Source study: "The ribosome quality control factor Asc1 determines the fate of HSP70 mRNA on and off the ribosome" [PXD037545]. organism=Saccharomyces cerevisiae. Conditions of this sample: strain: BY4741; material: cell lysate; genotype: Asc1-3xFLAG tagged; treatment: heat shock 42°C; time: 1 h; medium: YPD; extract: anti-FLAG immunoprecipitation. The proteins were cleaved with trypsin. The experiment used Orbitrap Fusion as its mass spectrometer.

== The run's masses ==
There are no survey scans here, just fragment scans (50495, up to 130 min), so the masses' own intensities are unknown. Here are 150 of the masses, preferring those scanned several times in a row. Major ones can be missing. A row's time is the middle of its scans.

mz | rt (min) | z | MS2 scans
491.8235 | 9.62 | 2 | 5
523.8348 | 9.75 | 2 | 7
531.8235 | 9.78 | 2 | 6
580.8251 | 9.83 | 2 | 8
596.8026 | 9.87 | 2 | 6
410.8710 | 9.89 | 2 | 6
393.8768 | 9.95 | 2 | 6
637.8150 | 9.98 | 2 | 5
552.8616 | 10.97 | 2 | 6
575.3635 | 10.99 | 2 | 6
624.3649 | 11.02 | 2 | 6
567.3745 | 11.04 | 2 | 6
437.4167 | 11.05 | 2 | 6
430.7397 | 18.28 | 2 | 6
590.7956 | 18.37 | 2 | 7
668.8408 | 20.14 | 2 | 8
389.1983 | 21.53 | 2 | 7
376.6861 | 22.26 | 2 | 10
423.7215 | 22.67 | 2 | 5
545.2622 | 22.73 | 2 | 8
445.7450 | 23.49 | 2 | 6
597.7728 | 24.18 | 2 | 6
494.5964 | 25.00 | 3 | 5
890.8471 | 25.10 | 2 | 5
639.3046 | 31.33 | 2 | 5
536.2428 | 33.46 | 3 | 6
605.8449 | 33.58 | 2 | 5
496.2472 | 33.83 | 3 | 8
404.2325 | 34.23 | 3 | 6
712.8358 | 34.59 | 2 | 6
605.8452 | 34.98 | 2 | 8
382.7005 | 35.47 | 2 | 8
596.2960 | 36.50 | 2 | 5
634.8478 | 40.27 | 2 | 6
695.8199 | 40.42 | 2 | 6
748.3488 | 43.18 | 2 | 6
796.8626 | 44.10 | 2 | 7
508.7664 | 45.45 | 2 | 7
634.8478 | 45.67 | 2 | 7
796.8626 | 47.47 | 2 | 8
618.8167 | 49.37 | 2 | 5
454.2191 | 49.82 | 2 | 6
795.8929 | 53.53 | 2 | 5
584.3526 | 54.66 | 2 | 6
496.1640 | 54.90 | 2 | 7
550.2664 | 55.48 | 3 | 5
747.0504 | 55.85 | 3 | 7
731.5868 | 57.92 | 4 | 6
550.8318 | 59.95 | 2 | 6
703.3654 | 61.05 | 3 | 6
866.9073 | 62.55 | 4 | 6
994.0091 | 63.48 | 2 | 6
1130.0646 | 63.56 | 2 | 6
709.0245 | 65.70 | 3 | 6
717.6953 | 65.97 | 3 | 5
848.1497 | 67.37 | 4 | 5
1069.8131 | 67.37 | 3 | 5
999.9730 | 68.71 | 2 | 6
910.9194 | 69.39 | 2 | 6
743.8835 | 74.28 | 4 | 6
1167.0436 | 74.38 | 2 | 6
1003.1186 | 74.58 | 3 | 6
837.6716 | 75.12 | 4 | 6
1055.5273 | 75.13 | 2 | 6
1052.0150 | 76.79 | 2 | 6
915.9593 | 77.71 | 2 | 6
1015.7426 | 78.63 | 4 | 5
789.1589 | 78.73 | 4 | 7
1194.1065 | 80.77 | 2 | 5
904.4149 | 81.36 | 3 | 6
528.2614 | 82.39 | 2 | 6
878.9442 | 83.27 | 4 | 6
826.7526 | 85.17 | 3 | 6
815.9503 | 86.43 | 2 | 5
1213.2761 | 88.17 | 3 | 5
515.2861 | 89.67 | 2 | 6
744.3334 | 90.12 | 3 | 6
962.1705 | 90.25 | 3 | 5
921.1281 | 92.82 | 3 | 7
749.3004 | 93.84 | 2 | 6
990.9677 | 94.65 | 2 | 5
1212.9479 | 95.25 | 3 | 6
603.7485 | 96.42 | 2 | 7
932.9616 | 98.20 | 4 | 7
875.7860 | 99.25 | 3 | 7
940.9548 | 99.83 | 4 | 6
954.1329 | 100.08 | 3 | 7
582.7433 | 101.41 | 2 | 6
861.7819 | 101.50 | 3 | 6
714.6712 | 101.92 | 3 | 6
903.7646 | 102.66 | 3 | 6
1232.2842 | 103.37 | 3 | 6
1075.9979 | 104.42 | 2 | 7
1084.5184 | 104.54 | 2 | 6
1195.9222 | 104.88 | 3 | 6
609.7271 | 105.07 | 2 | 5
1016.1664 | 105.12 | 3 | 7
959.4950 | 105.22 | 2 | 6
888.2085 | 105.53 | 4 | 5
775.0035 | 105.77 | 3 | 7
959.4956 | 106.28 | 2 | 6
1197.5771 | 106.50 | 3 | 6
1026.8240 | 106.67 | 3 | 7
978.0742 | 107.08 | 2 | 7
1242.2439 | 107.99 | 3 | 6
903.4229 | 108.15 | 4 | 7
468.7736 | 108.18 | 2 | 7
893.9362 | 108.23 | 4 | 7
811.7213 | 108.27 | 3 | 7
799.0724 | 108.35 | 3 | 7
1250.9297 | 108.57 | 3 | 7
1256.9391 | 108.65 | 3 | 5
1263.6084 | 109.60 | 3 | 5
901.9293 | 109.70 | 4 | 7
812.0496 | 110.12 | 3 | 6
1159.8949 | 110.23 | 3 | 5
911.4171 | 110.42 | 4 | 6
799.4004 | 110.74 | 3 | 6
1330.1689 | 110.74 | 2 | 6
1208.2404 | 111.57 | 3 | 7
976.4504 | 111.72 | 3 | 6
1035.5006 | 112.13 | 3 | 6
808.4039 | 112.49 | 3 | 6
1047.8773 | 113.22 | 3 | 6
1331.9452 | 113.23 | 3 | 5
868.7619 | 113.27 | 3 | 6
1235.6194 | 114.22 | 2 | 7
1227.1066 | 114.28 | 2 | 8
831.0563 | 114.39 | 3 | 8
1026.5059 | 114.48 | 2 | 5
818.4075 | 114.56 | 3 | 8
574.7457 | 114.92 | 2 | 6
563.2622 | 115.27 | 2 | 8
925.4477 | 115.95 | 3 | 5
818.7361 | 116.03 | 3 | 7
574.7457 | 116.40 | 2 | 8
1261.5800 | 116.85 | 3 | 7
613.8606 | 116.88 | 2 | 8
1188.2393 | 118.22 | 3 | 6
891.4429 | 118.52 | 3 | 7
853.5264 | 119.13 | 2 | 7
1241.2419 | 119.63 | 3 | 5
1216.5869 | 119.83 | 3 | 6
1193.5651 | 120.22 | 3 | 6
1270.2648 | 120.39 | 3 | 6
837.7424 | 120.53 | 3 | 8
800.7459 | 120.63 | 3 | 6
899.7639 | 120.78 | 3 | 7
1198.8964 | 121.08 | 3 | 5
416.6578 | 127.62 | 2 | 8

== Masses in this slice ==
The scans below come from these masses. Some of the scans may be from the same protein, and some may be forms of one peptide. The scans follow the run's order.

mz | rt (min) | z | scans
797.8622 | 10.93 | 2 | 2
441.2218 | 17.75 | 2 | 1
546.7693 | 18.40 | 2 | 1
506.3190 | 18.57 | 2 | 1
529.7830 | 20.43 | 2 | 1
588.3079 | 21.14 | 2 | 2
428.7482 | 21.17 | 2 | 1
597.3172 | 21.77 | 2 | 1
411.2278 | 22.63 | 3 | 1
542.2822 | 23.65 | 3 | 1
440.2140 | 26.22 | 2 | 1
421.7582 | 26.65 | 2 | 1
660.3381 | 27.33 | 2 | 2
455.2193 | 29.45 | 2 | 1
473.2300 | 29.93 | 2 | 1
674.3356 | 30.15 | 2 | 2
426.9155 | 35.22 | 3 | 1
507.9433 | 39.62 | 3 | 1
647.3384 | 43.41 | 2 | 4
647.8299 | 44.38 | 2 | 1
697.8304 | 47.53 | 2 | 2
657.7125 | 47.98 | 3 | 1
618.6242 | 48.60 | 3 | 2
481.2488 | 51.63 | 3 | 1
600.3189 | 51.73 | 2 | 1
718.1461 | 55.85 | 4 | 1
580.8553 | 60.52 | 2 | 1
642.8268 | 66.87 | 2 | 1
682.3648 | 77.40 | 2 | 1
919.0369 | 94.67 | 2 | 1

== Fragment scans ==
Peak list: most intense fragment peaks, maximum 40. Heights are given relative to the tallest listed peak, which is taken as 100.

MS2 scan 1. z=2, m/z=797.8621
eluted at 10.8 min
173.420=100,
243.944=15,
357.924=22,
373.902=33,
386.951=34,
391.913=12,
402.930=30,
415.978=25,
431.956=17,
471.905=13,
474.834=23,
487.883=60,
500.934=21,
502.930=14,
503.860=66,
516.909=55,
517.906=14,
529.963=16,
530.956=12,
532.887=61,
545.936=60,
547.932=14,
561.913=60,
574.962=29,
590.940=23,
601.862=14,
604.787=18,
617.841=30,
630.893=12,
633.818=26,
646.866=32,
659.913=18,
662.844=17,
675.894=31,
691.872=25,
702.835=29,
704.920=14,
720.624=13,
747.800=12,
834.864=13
What it could be: unidentified

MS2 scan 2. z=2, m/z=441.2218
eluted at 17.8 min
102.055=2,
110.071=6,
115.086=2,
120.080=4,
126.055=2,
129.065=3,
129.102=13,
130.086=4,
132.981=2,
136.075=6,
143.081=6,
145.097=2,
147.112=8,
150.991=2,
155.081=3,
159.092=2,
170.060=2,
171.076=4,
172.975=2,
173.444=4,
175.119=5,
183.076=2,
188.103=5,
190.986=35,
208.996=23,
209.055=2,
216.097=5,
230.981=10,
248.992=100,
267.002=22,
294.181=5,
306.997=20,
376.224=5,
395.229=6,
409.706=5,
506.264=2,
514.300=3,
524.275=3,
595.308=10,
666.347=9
What it could be:
* NTAAETFK (0.99)
From: Large ribosomal subunit protein eL8A (RPL8A, P17076) (or a close relative)
Peak assignments: 129.102 (y1-H2O+); 595.308 (y5+); 666.347 (y6+); 147.112 (y1+); 395.229 (y3+); 294.181 (y2+); 216.097 (b2+); 188.103 (a2+); 130.086 (y1-NH3+); 120.080 (imm. F); 524.275 (y4+); 506.264 (y4-H2O+); 102.055 (imm. E)

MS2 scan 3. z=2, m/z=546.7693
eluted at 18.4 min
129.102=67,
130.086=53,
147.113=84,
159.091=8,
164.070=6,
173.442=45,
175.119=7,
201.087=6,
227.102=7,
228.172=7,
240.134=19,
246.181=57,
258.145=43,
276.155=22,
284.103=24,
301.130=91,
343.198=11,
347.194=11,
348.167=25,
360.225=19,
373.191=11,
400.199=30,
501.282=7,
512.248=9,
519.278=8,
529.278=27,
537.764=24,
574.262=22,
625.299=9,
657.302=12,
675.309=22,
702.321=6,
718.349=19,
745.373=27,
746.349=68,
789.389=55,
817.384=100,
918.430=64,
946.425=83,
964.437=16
What it could be:
* (fo)-YRPETAAEK (0.85)
From: Large ribosomal subunit protein eL8A (RPL8A, P17076) (or a close relative)
Peak assignments: 817.384 (b7+); 147.113 (y1+); 946.425 (b8+); 746.349 (b6+); 129.102 (y1-H2O+); 918.430 (a8+); 789.389 (a7+); 130.086 (y1-NH3+); 258.145 (y2-H2O+); 745.373 (y7+); 348.167 (b2+); 537.764 (prec-H2O++); 574.262 (b4+); 276.155 (y2+); 675.309 (b5+); 718.349 (a6+); 657.302 (b5-H2O+); 373.191 (y7++); 347.194 (y3+); 519.278 (y5+); 227.102 (int PE); 201.087 (int AE); 164.070 (a1+)

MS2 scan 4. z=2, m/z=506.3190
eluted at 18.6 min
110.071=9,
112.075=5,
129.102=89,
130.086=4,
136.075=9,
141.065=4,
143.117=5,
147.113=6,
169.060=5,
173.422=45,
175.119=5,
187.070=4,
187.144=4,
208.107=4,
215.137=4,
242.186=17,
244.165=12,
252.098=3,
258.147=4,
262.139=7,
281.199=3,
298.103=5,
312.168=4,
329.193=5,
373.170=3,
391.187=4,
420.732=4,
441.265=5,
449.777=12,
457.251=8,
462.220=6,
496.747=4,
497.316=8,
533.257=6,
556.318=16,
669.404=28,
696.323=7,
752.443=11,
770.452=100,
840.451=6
What it could be:
* LKTLVQGPR (0.99)
From: Small ribosomal subunit protein eS27A (RPS27A, P35997) (or a close relative)
Peak assignments: 770.452 (y7+); 669.404 (y6+); 242.186 (b2+); 556.318 (y5+); 449.777 (y8++); 752.443 (y7-H2O+); 497.316 (prec-H2O++); 457.251 (y4+); 175.119 (y1+); 441.265 (y8-NH3++); 329.193 (y3+); 215.137 (int TL); 312.168 (y3-NH3+); 187.144 (int TL-CO)

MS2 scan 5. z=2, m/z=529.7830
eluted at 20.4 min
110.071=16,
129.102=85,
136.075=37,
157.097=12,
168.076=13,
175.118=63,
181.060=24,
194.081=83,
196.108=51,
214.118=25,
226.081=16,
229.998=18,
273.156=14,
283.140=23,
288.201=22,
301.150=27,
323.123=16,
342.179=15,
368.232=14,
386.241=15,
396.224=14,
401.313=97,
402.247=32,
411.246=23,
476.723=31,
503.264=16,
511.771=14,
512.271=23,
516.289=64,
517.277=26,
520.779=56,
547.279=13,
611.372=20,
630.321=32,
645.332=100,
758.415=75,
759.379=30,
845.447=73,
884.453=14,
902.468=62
What it could be:
* (fo)-KGSLENNIR (0.90)
From: Large ribosomal subunit protein uL16 (RPL10, P41805)
Peak assignments: 645.332 (y5+); 129.102 (a1+); 758.415 (y6+); 845.447 (y7+); 516.289 (y4+); 175.118 (y1+); 902.468 (y8+); 520.779 (prec-H2O++); 196.108 (b2-H2O+); 402.247 (y3+); 301.150 (b3+); 214.118 (b2+); 283.140 (b3-H2O+); 288.201 (y2+); 342.179 (int NNI); 273.156 (a3+); 396.224 (b4-H2O+); 884.453 (b8+); 157.097 (b1+)

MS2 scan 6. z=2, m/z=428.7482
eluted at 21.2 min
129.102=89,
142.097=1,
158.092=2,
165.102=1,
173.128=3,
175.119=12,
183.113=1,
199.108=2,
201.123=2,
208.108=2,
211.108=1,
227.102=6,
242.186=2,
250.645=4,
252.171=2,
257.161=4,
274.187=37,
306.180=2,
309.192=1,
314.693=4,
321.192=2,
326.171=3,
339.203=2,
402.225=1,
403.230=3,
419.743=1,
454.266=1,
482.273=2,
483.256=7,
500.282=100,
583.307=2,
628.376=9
What it could be:
* (fo)-SLKPEVR (0.90)
From: Large ribosomal subunit protein eL24A (RPL24A, P04449) (or a close relative)
Peak assignments: 500.282 (y4+); 274.187 (y2+); 175.119 (y1+); 628.376 (y5+); 483.256 (y4-NH3+); 227.102 (int PE); 314.693 (y5++); 250.645 (y4++); 257.161 (y2-NH3+); 326.171 (int PEV); 403.230 (y3+); 201.123 (a2+); 158.092 (y1-NH3+); 306.180 (y5-NH3++); 339.203 (b3-H2O+); 482.273 (y4-H2O+); 199.108 (int PE-CO); 583.307 (b5+); 242.186 (int LK); 454.266 (b4+); 419.743 (prec-H2O++); 211.108 (b2-H2O+)

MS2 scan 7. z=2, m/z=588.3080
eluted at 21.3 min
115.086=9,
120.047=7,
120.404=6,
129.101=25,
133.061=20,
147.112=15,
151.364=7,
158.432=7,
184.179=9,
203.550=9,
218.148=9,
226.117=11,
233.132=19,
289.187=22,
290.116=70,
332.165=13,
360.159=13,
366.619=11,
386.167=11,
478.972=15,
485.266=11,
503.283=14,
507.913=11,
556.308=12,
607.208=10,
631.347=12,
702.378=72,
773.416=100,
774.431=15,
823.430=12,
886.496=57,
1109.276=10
What it could be:
* AAM(ox)LAAQDVAAK (0.99)
From: Small ribosomal subunit protein uS11A (RPS14A, P06367) (or a close relative)
Peak assignments: 773.416 (y8+); 702.378 (y7+); 290.116 (b3+); 886.496 (y9+); 129.101 (y1-H2O+); 289.187 (y3+); 147.112 (y1+); 503.283 (y5+); 332.165 (int AM(ox)L); 556.308 (prec-CH4SO++); 823.430 (b9-CH4SO+); 631.347 (y6+); 226.117 (b3-CH4SO+); 386.167 (int AAQD); 485.266 (y5-H2O+); 218.148 (y2+); 115.086 (a2+)

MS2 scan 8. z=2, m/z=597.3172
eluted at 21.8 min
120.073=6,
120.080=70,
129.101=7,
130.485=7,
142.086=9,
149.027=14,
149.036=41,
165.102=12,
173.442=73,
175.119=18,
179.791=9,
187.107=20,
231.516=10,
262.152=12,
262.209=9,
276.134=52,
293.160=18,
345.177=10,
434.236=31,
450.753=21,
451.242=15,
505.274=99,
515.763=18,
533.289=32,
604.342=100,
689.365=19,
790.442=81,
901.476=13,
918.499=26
What it could be:
* GAFQK(cm)VAATSR (0.75)
From: Large ribosomal subunit protein eL24A (RPL24A, P04449) (or a close relative), if the peptide is right
Peak assignments: 604.342 (y6+); 505.274 (y5+); 790.442 (y7+); 120.080 (imm. F); 276.134 (b3+); 533.289 (y9++); 434.236 (y4+); 918.499 (y8+); 450.753 (y8-H2O++); 689.365 (b6+); 175.119 (y1+); 451.242 (y8-NH3++); 901.476 (y8-NH3+); 262.152 (y2+)

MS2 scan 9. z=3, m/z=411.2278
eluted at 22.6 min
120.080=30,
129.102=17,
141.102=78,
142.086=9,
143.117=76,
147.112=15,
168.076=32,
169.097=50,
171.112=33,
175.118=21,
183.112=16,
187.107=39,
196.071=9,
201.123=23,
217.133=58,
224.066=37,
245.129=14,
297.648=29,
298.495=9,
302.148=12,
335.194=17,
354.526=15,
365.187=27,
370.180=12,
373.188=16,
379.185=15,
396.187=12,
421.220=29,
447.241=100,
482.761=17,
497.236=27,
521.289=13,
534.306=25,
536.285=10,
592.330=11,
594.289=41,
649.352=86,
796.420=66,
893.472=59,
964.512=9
What it could be:
* VAPAPFGAK(cm)STK (0.75)
From: Large ribosomal subunit protein eL8A (RPL8A, P17076) (or a close relative), if the peptide is right
Peak assignments: 447.241 (y8++); 649.352 (y6+); 141.102 (int AP-CO); 143.117 (a2+); 796.420 (y7+); 893.472 (y8+); 217.133 (int PF-CO); 169.097 (int AP); 171.112 (b2+); 120.080 (imm. F); 335.194 (y3+); 129.102 (y1-H2O+); 482.761 (y9++); 373.188 (int APFG); 354.526 (y10+++); 147.112 (y1+); 245.129 (int PF); 521.289 (y4+); 302.148 (int PFG); 592.330 (y5+); 964.512 (y9+)

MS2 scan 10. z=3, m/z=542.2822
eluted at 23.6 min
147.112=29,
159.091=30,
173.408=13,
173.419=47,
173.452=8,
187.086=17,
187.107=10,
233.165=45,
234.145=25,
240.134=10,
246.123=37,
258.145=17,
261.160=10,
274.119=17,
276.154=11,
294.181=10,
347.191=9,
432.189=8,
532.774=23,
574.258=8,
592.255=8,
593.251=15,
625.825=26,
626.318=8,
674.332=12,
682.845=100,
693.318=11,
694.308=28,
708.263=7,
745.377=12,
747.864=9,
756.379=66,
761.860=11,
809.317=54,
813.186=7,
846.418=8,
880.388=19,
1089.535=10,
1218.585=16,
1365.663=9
Compared with scan 3, this peptide measures about 532.30 Da heavier. Recurring here: that scan's y1+, y2+, y3+ and y7+.
What it could be:
* LFNK(cm)YRPETAAEK (0.75)
From: Large ribosomal subunit protein eL8A (RPL8A, P17076) (or a close relative), if the peptide is right
Peak assignments: 682.845 (y11++); 756.379 (y12++); 233.165 (a2+); 147.112 (y1+); 625.825 (y10++); 532.774 (y9++); 258.145 (y2-H2O+); 674.332 (y11-NH3++); 745.377 (y7+); 276.154 (y2+); 1089.535 (b8-NH3+); 261.160 (b2+); 347.191 (y3+); 747.864 (y12-NH3++)

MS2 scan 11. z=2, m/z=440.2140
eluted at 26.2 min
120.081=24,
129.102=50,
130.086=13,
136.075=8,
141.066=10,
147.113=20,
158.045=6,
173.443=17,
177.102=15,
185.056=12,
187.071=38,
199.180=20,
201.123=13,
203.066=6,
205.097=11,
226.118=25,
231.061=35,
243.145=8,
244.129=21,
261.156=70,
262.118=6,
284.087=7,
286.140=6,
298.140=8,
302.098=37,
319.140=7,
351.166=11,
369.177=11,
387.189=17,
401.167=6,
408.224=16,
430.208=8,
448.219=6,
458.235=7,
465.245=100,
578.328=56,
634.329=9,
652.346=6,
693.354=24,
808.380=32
What it could be:
* AN(deam)DIGFNK (0.99)
From: Small ribosomal subunit protein uS14A (RPS29A, P41057)
Peak assignments: 465.245 (y4+); 261.156 (y2+); 578.328 (y5+); 129.102 (y1-H2O+); 187.071 (b2+); 302.098 (b3+); 231.061 (int N(deam)D); 808.380 (y7+); 693.354 (y6+); 120.081 (imm. F); 244.129 (y2-NH3+); 147.113 (y1+); 408.224 (y3+); 177.102 (int GF-CO); 130.086 (y1-NH3+); 205.097 (int GF); 243.145 (y2-H2O+); 319.140 (int GFN); 284.087 (b3-H2O+); 286.140 (int DIG); 203.066 (int N(deam)D-CO); 262.118 (int FN); 401.167 (int N(deam)DIG); 448.219 (y4-NH3+)

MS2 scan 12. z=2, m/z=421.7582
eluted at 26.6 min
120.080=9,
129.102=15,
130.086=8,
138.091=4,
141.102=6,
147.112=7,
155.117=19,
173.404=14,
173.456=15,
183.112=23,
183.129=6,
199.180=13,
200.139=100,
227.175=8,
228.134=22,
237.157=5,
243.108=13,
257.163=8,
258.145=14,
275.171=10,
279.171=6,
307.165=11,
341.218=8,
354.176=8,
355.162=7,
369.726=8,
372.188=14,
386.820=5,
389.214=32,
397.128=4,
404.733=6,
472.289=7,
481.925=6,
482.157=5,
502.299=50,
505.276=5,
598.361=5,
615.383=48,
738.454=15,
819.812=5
What it could be:
* NLLLNQK (0.95)
From: Enhancer of mRNA-decapping protein 1 (EDC1, P53080)
Peak assignments: 200.139 (a2+); 502.299 (y4+); 615.383 (y5+); 389.214 (y3+); 228.134 (b2+); 129.102 (y1-H2O+); 258.145 (y2-NH3+); 372.188 (y3-NH3+); 243.108 (int NQ); 199.180 (int LL-CO); 275.171 (y2+); 257.163 (y2-H2O+); 341.218 (b3+); 130.086 (y1-NH3+); 227.175 (int LL); 147.112 (y1+); 598.361 (y5-NH3+)

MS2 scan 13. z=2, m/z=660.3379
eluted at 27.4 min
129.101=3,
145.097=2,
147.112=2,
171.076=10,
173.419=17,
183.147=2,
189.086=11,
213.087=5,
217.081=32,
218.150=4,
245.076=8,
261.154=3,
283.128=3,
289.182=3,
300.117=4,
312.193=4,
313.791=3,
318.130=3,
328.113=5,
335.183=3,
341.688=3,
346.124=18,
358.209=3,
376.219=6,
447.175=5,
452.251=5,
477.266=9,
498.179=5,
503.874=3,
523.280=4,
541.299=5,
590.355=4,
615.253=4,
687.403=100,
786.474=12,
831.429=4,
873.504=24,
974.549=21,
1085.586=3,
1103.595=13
What it could be:
* TDETSVPLTSAAK (0.99)
From: Nucleolar protein 12 (NOP12, Q08208)
Peak assignments: 687.403 (y7+); 217.081 (b2+); 873.504 (y9+); 974.549 (y10+); 346.124 (b3+); 1103.595 (y11+); 786.474 (y8+); 189.086 (a2+); 477.266 (y5+); 245.076 (int DE); 376.219 (y4+); 541.299 (int PLTSAA); 328.113 (b3-H2O+); 447.175 (b4+); 312.193 (int PLT); 590.355 (y6+); 218.150 (y2+); 358.209 (y4-H2O+); 1085.586 (y11-H2O+); 318.130 (a3+); 129.101 (y1-H2O+); 147.112 (y1+)

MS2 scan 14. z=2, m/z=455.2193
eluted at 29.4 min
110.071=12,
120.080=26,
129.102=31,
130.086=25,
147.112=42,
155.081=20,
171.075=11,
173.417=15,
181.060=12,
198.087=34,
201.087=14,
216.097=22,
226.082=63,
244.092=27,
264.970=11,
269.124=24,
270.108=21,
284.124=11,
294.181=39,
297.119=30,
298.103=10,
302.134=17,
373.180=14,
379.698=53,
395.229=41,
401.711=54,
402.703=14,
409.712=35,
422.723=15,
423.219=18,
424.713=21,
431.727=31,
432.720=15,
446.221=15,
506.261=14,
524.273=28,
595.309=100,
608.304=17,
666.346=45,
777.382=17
Compared with scan 2, this peptide measures about 28.00 Da heavier. The peaks in common include that scan's y1+, y2+, y3+, y4+, y5+ and y6+. Shifted by that mass: that scan's b2+ to 244.092.
What it could be:
* (fo)-NTAAETFK (0.85)
* NT(fo)AAETFK (0.05)
The doubt is over which residue is modified.
From: Large ribosomal subunit protein eL8A (RPL8A, P17076) (or a close relative)
Peak assignments for the leading candidate: 595.309 (y5+); 226.082 (b2-H2O+); 666.346 (y6+); 147.112 (y1+); 395.229 (y3+); 294.181 (y2+); 129.102 (y1-H2O+); 297.119 (b3-H2O+); 524.273 (y4+); 244.092 (b2+); 120.080 (imm. F); 130.086 (y1-NH3+); 216.097 (a2+); 302.134 (int AET); 446.221 (prec-H2O++); 201.087 (int AE); 506.261 (y4-H2O+); 284.124 (int AET-H2O); 298.103 (b3-NH3+)

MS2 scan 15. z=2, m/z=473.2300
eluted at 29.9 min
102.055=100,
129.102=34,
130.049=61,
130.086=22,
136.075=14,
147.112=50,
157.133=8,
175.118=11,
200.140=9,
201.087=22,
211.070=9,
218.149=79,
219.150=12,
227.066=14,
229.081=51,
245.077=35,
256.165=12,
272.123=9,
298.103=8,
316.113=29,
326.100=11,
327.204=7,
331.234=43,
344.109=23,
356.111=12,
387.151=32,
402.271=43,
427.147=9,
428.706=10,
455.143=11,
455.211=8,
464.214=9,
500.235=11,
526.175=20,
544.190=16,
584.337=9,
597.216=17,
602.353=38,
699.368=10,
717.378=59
What it could be:
* (fo)-AEDEAALAK (0.85)
From: Large ribosomal subunit protein eL8A (RPL8A, P17076) (or a close relative)
Peak assignments: 102.055 (imm. E); 218.149 (y2+); 717.378 (y7+); 229.081 (b2+); 147.112 (y1+); 402.271 (y4+); 331.234 (y3+); 602.353 (y6+); 245.077 (int ED); 129.102 (y1-H2O+); 387.151 (int DEAA); 316.113 (a3+); 344.109 (b3+); 201.087 (a2+); 130.086 (y1-NH3+); 526.175 (b5-H2O+); 597.216 (b6-H2O+); 544.190 (b5+); 227.066 (int ED-H2O); 256.165 (int AAL); 455.143 (b4-H2O+); 326.100 (b3-H2O+); 699.368 (y7-H2O+); 200.140 (y2-H2O+); 211.070 (b2-H2O+); 584.337 (y6-H2O+); 272.123 (int EAA); 327.204 (int AALA)

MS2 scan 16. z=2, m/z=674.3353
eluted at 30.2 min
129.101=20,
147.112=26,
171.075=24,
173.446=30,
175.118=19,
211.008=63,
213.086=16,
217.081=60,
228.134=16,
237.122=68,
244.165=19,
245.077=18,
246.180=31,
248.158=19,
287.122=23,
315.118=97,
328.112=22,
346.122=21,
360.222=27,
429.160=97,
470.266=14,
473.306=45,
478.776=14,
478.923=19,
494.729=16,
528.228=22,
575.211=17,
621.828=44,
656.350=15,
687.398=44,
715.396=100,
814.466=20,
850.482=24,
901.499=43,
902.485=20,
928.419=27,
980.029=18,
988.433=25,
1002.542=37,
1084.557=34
What it could be:
* TDETSVPLTS(fo)AAK (0.50)
* TDETSVPLT(fo)SAAK (0.35)
The doubt is over which residue is modified.
From: Nucleolar protein 12 (NOP12, Q08208)
Peak assignments for the leading candidate: 715.396 (y7+); 429.160 (b4-H2O+); 217.081 (b2+); 901.499 (y9+); 1002.542 (y10+); 147.112 (y1+); 328.112 (b3-H2O+); 346.122 (b3+); 129.101 (y1-H2O+); 814.466 (y8+)

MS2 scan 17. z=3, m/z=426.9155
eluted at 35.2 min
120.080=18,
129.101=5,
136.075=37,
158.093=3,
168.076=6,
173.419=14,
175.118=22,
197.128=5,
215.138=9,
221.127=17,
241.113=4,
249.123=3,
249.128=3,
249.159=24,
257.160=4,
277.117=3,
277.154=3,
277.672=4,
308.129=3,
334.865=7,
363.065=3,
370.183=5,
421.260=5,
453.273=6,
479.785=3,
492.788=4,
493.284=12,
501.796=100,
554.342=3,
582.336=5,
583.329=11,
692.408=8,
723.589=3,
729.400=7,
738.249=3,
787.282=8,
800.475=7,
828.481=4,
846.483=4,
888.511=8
What it could be:
* IYPGRGTLFVR (0.99)
From: Large ribosomal subunit protein eL24A (RPL24A, P04449) (or a close relative)
Peak assignments: 501.796 (y9++); 136.075 (imm. Y); 249.159 (a2+); 175.118 (y1+); 120.080 (imm. F); 493.284 (y9-NH3++); 583.329 (y10++); 215.138 (int TL); 888.511 (y8-NH3+); 692.408 (y6+); 334.865 (y9+++); 453.273 (y8++); 197.128 (int TL-H2O); 582.336 (int PGRGTL); 421.260 (y3+); 492.788 (y9-H2O++); 257.160 (y2-NH3+); 158.093 (y1-NH3+); 277.154 (b2+)

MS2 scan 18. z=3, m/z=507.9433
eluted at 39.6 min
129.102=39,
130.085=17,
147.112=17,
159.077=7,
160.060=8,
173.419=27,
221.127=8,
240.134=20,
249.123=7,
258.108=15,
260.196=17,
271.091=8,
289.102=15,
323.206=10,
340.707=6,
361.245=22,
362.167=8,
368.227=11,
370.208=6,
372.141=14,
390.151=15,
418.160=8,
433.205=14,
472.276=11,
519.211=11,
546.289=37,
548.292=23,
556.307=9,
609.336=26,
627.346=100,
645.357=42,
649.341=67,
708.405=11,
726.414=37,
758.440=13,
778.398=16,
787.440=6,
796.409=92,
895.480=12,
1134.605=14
What it could be:
* KPTNVSVRYGSWK (0.65)
From: Protein RTA1 (RTA1, P53047), if the peptide is right
Peak assignments: 627.346 (b6+); 796.409 (y6+); 129.102 (y1-H2O+); 726.414 (b7+); 609.336 (b6-H2O+); 130.085 (y1-NH3+); 147.112 (y1+); 778.398 (y6-H2O+); 895.480 (y7+); 708.405 (b7-H2O+); 221.127 (b4++)

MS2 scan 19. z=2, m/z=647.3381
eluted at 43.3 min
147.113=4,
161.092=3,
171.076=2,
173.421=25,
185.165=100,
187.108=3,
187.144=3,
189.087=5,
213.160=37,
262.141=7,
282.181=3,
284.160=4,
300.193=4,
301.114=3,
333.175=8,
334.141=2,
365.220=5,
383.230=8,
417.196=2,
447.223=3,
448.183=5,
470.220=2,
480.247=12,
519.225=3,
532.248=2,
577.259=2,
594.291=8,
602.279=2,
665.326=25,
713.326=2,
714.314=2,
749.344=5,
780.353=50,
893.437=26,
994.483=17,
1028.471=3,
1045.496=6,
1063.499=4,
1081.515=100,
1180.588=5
What it could be:
* LVSTIDANFADK (0.99)
From: Large ribosomal subunit protein eL8A (RPL8A, P17076) (or a close relative)
Peak assignments: 1081.515 (y10+); 185.165 (a2+); 780.353 (y7+); 213.160 (b2+); 893.437 (y8+); 665.326 (y6+); 994.483 (y9+); 480.247 (y4+); 594.291 (y5+); 333.175 (y3+); 383.230 (b4-H2O+); 262.141 (y2+); 189.087 (int ST); 1180.588 (y11+); 448.183 (int DANF); 1063.499 (y10-H2O+); 300.193 (b3+); 147.113 (y1+); 282.181 (b3-H2O+); 161.092 (int ST-CO); 301.114 (int DAN); 187.108 (int VS); 447.223 (y8++); 577.259 (y5-NH3+); 334.141 (int FAD); 417.196 (int STID); 171.076 (int ST-H2O)

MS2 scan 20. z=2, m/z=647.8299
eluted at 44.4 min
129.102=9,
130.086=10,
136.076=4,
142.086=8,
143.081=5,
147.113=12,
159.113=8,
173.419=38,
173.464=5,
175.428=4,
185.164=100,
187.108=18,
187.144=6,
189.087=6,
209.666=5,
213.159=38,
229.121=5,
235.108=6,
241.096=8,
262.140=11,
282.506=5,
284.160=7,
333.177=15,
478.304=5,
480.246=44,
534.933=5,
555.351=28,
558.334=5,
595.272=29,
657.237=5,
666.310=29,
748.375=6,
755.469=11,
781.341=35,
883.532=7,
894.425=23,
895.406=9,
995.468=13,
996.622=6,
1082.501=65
Compared with scan 19, the neutral mass is about 0.98 Da heavier. Shared peaks include scan 19's b2+, y1+, y2+, y3+ and y4+. Shifted by that mass: scan 19's y5+ to 595.272, y6+ to 666.310, y7+ to 781.341, y8+ to 894.425, y9+ to 995.468.
What it could be:
* LVSTIDAN(deam)FADK (0.99)
From: Large ribosomal subunit protein eL8A (RPL8A, P17076) (or a close relative)
Peak assignments: 185.164 (a2+); 1082.501 (y10+); 480.246 (y4+); 213.159 (b2+); 781.341 (y7+); 595.272 (y5+); 666.310 (y6+); 894.425 (y8+); 187.108 (int VS); 333.177 (y3+); 995.468 (y9+); 147.113 (y1+); 262.140 (y2+); 130.086 (y1-NH3+); 129.102 (y1-H2O+); 159.113 (int VS-CO); 189.087 (int ST); 229.121 (int ID)

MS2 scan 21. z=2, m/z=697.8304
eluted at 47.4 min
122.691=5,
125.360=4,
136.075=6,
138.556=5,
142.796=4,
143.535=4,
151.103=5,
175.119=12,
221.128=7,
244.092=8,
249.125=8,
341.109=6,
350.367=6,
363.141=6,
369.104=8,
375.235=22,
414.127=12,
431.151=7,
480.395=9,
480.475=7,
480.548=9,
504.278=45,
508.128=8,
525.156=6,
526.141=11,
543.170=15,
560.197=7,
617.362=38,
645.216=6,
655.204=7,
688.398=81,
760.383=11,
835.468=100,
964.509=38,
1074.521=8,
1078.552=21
What it could be:
* SDNNEFAIESIR (0.99)
From: Nucleolar protein 12 (NOP12, Q08208)
Peak assignments: 835.468 (y7+); 688.398 (y6+); 504.278 (y4+); 617.362 (y5+); 964.509 (y8+); 375.235 (y3+); 1078.552 (y9+); 543.170 (b5-NH3+); 175.119 (y1+); 414.127 (b4-NH3+); 244.092 (int NE); 560.197 (b5+); 431.151 (b4+)

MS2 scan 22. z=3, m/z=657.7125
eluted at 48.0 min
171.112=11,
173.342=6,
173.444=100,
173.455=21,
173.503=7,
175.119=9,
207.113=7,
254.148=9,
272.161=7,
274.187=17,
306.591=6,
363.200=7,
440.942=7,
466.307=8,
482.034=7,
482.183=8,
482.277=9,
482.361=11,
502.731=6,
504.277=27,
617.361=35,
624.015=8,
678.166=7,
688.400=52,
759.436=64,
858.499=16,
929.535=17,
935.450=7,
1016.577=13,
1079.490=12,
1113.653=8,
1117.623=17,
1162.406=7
What it could be:
* LGTLVNQKTSAVAALTEVR (0.99)
From: Large ribosomal subunit protein eL8A (RPL8A, P17076) (or a close relative)
Peak assignments: 759.436 (y7+); 688.400 (y6+); 617.361 (y5+); 504.277 (y4+); 929.535 (y9+); 274.187 (y2+); 1117.623 (y11+); 858.499 (y8+); 1016.577 (y10+); 171.112 (b2+); 175.119 (y1+); 254.148 (b3-H2O+); 466.307 (b5-H2O+); 272.161 (b3+)

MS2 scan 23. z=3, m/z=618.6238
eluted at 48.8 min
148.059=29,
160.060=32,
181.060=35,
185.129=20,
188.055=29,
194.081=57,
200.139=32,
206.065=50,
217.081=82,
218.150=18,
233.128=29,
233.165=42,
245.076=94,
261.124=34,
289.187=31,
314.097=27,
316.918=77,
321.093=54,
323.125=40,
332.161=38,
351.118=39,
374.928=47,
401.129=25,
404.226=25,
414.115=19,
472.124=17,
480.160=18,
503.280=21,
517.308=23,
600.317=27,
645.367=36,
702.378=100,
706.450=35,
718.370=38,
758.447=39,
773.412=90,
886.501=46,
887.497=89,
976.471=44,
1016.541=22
Relative to scan 7, the neutral mass is about 678.25 Da heavier. Recurring here: scan 7's y2+, y3+, y5+, y7+, y8+ and y9+.
What it could be:
* DESSPYAAM(ox)LAAQDVAAK (0.90)
From: Small ribosomal subunit protein uS11A (RPS14A, P06367) (or a close relative)
Peak assignments: 702.378 (y7+); 245.076 (b2+); 773.412 (y8+); 217.081 (a2+); 886.501 (y9+); 718.370 (y14++); 332.161 (int PYA); 200.139 (y2-H2O+); 289.187 (y3+); 314.097 (b3-H2O+); 401.129 (b4-H2O+); 503.280 (y5+); 218.150 (y2+)

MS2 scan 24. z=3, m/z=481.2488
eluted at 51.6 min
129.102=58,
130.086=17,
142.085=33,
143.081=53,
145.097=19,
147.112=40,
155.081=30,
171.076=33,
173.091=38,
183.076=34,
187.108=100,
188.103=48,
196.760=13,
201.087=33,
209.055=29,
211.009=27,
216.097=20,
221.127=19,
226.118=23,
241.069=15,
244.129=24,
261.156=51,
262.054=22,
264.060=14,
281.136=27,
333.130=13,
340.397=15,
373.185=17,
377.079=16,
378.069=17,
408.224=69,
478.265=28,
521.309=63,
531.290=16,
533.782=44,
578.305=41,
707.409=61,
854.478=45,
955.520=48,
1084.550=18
Against scan 2, this peptide measures about 560.30 Da heavier. The peaks in common include scan 2's b2+ and y1+. Moved by the same mass: that scan's y2+ to 854.478 (y6+ here), y3+ to 955.520 (y7+ here), y4+ to 1084.550 (y8+ here).
What it could be:
* NTAAETFK(cm)LFNK (0.75)
From: Large ribosomal subunit protein eL8A (RPL8A, P17076) (or a close relative), if the peptide is right
Peak assignments: 408.224 (y3+); 521.309 (y4+); 707.409 (y5+); 129.102 (y1-H2O+); 143.081 (int AA); 261.156 (y2+); 955.520 (y7+); 188.103 (a2+); 854.478 (y6+); 533.782 (y8-H2O++); 578.305 (y9++); 147.112 (y1+); 173.091 (int TA); 183.076 (int AE-H2O); 201.087 (int AE); 155.081 (int TA-H2O); 478.265 (y7++); 244.129 (y2-NH3+); 216.097 (b2+); 145.097 (int TA-CO); 1084.550 (y8+); 130.086 (y1-NH3+)

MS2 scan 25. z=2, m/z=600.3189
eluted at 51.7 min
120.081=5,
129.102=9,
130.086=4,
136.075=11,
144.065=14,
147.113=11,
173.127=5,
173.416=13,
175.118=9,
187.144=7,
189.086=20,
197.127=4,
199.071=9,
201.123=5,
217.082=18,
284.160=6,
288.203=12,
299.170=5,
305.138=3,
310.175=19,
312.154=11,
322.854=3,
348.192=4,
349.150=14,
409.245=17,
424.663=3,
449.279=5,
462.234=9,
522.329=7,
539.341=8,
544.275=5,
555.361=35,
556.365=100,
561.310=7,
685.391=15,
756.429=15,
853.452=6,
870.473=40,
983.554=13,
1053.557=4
What it could be:
* DTINAYIVYK (0.99)
From: Nucleolar protein 12 (NOP12, Q08208)
Peak assignments: 870.473 (y7+); 189.086 (a2+); 310.175 (y2+); 217.082 (b2+); 409.245 (y3+); 756.429 (y6+); 685.391 (y5+); 349.150 (int NAY); 983.554 (y8+); 147.113 (y1+); 312.154 (b3-H2O+); 136.075 (imm. Y); 462.234 (int INAY); 129.102 (y1-H2O+); 199.071 (b2-H2O+); 522.329 (y4+); 853.452 (y7-NH3+); 299.170 (int INA); 130.086 (y1-NH3+); 348.192 (int AYI)

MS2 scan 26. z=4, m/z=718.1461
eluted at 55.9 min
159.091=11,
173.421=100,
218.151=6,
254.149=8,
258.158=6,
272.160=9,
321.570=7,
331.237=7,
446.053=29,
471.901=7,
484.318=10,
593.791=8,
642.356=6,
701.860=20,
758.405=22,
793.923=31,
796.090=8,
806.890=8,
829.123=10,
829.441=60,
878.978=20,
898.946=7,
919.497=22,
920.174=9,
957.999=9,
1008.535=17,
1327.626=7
What it could be:
* LGTLVNQKTSAVAALTEVRAEDEAALAK (0.90)
From: Large ribosomal subunit protein eL8A (RPL8A, P17076) (or a close relative)
Peak assignments: 829.441 (y16++); 793.923 (y15++); 758.405 (y14++); 919.497 (y27+++); 701.860 (y13++); 878.978 (y17++); 1008.535 (y20++); 829.123 (y24+++); 484.318 (b5+); 272.160 (b3+); 796.090 (y23+++); 254.149 (b3-H2O+); 331.237 (y3+); 218.151 (y2+)

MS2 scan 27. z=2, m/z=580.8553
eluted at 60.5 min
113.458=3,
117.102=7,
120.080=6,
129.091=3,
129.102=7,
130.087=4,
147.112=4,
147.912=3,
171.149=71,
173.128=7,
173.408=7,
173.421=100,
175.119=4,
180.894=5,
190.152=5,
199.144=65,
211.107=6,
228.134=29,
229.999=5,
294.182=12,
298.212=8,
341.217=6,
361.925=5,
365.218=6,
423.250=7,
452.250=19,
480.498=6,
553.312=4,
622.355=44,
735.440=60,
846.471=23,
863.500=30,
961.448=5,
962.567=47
What it could be:
* VVVQLGLSAFK (0.99)
From: Eukaryotic translation initiation factor 3 subunit C (NIP1, P32497)
Peak assignments: 171.149 (a2+); 199.144 (b2+); 735.440 (y7+); 962.567 (y9+); 622.355 (y6+); 863.500 (y8+); 228.134 (int VQ); 846.471 (y8-NH3+); 452.250 (y4+); 294.182 (y2+); 298.212 (b3+); 129.102 (y1-H2O+); 423.250 (y8-H2O++); 120.080 (imm. F); 365.218 (y3+); 341.217 (int VQL); 147.112 (y1+); 130.087 (y1-NH3+)

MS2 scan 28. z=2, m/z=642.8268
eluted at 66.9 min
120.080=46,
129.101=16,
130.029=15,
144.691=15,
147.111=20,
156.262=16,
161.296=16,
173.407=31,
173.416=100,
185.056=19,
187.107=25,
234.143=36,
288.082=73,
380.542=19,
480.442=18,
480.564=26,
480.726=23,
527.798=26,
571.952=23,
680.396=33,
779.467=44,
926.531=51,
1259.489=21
What it could be:
* DDGAFVK(cm)FLSK (0.70)
From: Large ribosomal subunit protein uL16 (RPL10, P41805), if the peptide is right
Peak assignments: 288.082 (b3+); 926.531 (y7+); 120.080 (imm. F); 779.467 (y6+); 234.143 (y2+); 680.396 (y5+); 527.798 (y9++); 147.111 (y1+); 129.101 (y1-H2O+)

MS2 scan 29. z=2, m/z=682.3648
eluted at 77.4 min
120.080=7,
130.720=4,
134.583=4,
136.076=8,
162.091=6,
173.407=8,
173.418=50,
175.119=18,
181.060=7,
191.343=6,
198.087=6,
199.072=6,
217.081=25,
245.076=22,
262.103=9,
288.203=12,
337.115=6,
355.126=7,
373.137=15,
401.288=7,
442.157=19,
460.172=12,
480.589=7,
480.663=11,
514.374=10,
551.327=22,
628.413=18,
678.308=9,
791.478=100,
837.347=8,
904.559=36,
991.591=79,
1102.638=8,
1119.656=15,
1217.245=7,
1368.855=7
What it could be:
* DEQSIYNLILR (0.99)
From: Eukaryotic translation initiation factor 3 subunit C (NIP1, P32497)
Peak assignments: 791.478 (y6+); 991.591 (y8+); 904.559 (y7+); 217.081 (a2+); 551.327 (y9-H2O++); 245.076 (b2+); 442.157 (b4-H2O+); 628.413 (y5+); 175.119 (y1+); 1119.656 (y9+); 373.137 (b3+); 288.203 (y2+); 460.172 (b4+); 514.374 (y4+); 136.076 (imm. Y); 1102.638 (y9-NH3+); 355.126 (b3-H2O+); 401.288 (y3+)

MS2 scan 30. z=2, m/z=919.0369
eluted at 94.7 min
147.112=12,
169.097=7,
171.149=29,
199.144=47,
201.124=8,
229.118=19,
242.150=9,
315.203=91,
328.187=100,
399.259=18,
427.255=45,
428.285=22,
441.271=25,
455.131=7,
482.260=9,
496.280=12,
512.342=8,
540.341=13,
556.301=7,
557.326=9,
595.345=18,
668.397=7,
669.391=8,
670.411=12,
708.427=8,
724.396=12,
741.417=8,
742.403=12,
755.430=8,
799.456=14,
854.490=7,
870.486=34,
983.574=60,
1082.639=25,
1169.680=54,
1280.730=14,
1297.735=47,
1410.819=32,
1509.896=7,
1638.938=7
What it could be:
* VVEVLQSVIAELEIPAK (0.99)
From: Eukaryotic translation initiation factor 3 subunit C (NIP1, P32497)
Peak assignments: 328.187 (b3+); 315.203 (y3+); 983.574 (y9+); 1169.680 (y11+); 199.144 (b2+); 1297.735 (y12+); 427.255 (b4+); 870.486 (y8+); 1410.819 (y13+); 171.149 (a2+); 1082.639 (y10+); 441.271 (int VEVL); 428.285 (y4+); 229.118 (int VE); 399.259 (a4+); 1280.730 (b12+); 799.456 (y7+); 540.341 (b5+); 670.411 (y6+); 147.112 (y1+); 242.150 (int LQ); 557.326 (y5+); 201.124 (y2-NH3+); 755.430 (b7+); 512.342 (a5+); 668.397 (b6+); 1638.938 (y15+); 169.097 (int PA); 1509.896 (y14+); 854.490 (b8+)

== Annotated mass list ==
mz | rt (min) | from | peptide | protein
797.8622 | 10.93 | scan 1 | unknown | -
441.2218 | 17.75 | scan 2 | NTAAETFK | RPL8A (or a close relative)
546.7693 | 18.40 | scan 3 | (fo)-YRPETAAEK | RPL8A (or a close relative)
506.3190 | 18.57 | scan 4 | LKTLVQGPR | RPS27A (or a close relative)
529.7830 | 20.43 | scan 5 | (fo)-KGSLENNIR | RPL10
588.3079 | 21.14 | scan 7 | AAM(ox)LAAQDVAAK | RPS14A (or a close relative)
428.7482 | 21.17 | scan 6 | (fo)-SLKPEVR | RPL24A (or a close relative)
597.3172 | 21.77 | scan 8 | GAFQK(cm)VAATSR (uncertain) | RPL24A (or a close relative), if the peptide is right
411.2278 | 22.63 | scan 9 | VAPAPFGAK(cm)STK (uncertain) | RPL8A (or a close relative), if the peptide is right
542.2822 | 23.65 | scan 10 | LFNK(cm)YRPETAAEK (uncertain) | RPL8A (or a close relative), if the peptide is right
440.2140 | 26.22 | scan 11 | AN(deam)DIGFNK | RPS29A
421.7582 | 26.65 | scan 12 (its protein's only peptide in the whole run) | NLLLNQK | EDC1 (rests on one peptide)
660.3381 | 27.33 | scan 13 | TDETSVPLTSAAK | NOP12
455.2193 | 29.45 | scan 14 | (fo)-NTAAETFK (site uncertain) | RPL8A (or a close relative)
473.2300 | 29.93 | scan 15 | (fo)-AEDEAALAK | RPL8A (or a close relative)
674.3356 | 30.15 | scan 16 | TDETSVPLTS(fo)AAK (site uncertain) | NOP12
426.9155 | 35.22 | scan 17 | IYPGRGTLFVR | RPL24A (or a close relative)
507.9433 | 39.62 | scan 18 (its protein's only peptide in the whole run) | KPTNVSVRYGSWK (uncertain) | RTA1, if the peptide is right (rests on one peptide)
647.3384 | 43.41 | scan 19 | LVSTIDANFADK | RPL8A (or a close relative)
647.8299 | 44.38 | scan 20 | LVSTIDAN(deam)FADK | RPL8A (or a close relative)
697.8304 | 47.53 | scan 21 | SDNNEFAIESIR | NOP12
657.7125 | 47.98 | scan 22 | LGTLVNQKTSAVAALTEVR | RPL8A (or a close relative)
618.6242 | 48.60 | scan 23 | DESSPYAAM(ox)LAAQDVAAK | RPS14A (or a close relative)
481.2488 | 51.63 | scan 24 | NTAAETFK(cm)LFNK (uncertain) | RPL8A (or a close relative), if the peptide is right
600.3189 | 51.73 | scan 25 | DTINAYIVYK | NOP12
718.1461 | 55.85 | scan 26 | LGTLVNQKTSAVAALTEVRAEDEAALAK | RPL8A (or a close relative)
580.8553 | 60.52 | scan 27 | VVVQLGLSAFK | NIP1
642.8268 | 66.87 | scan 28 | DDGAFVK(cm)FLSK (uncertain) | RPL10, if the peptide is right
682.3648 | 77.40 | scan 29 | DEQSIYNLILR | NIP1
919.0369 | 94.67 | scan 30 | VVEVLQSVIAELEIPAK | NIP1

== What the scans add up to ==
- Scans 2, 3, 14, 15, 19, 20, 22 and 26: 6 peptides of Large ribosomal subunit protein eL8A (RPL8A, P17076). These scans cover residues 85-92, 97-105 and 186-225 of its 256 residues. Each could also come from a close relative. Scans 9, 10 and 24 may belong here too.
- Scans 6 and 17: 2 peptides of Large ribosomal subunit protein eL24A (RPL24A, P04449). These scans cover residues 13-23 and 95-101 of its 155 residues. Each could also come from a close relative. Scan 8 may belong here too.
- Scans 7 and 23: 2 peptides of Small ribosomal subunit protein uS11A (RPS14A, P06367). These scans cover residues 53-70 of its 137 residues. Each could also come from a close relative.
- Scans 13, 16, 21 and 25: 3 peptides of Nucleolar protein 12 (NOP12, Q08208). These scans cover residues 122-134, 196-207 and 233-242 of its 459 residues.
- Scans 27, 29 and 30: 3 peptides of Eukaryotic translation initiation factor 3 subunit C (NIP1, P32497). These scans cover residues 400-410, 546-556 and 752-768 of its 812 residues.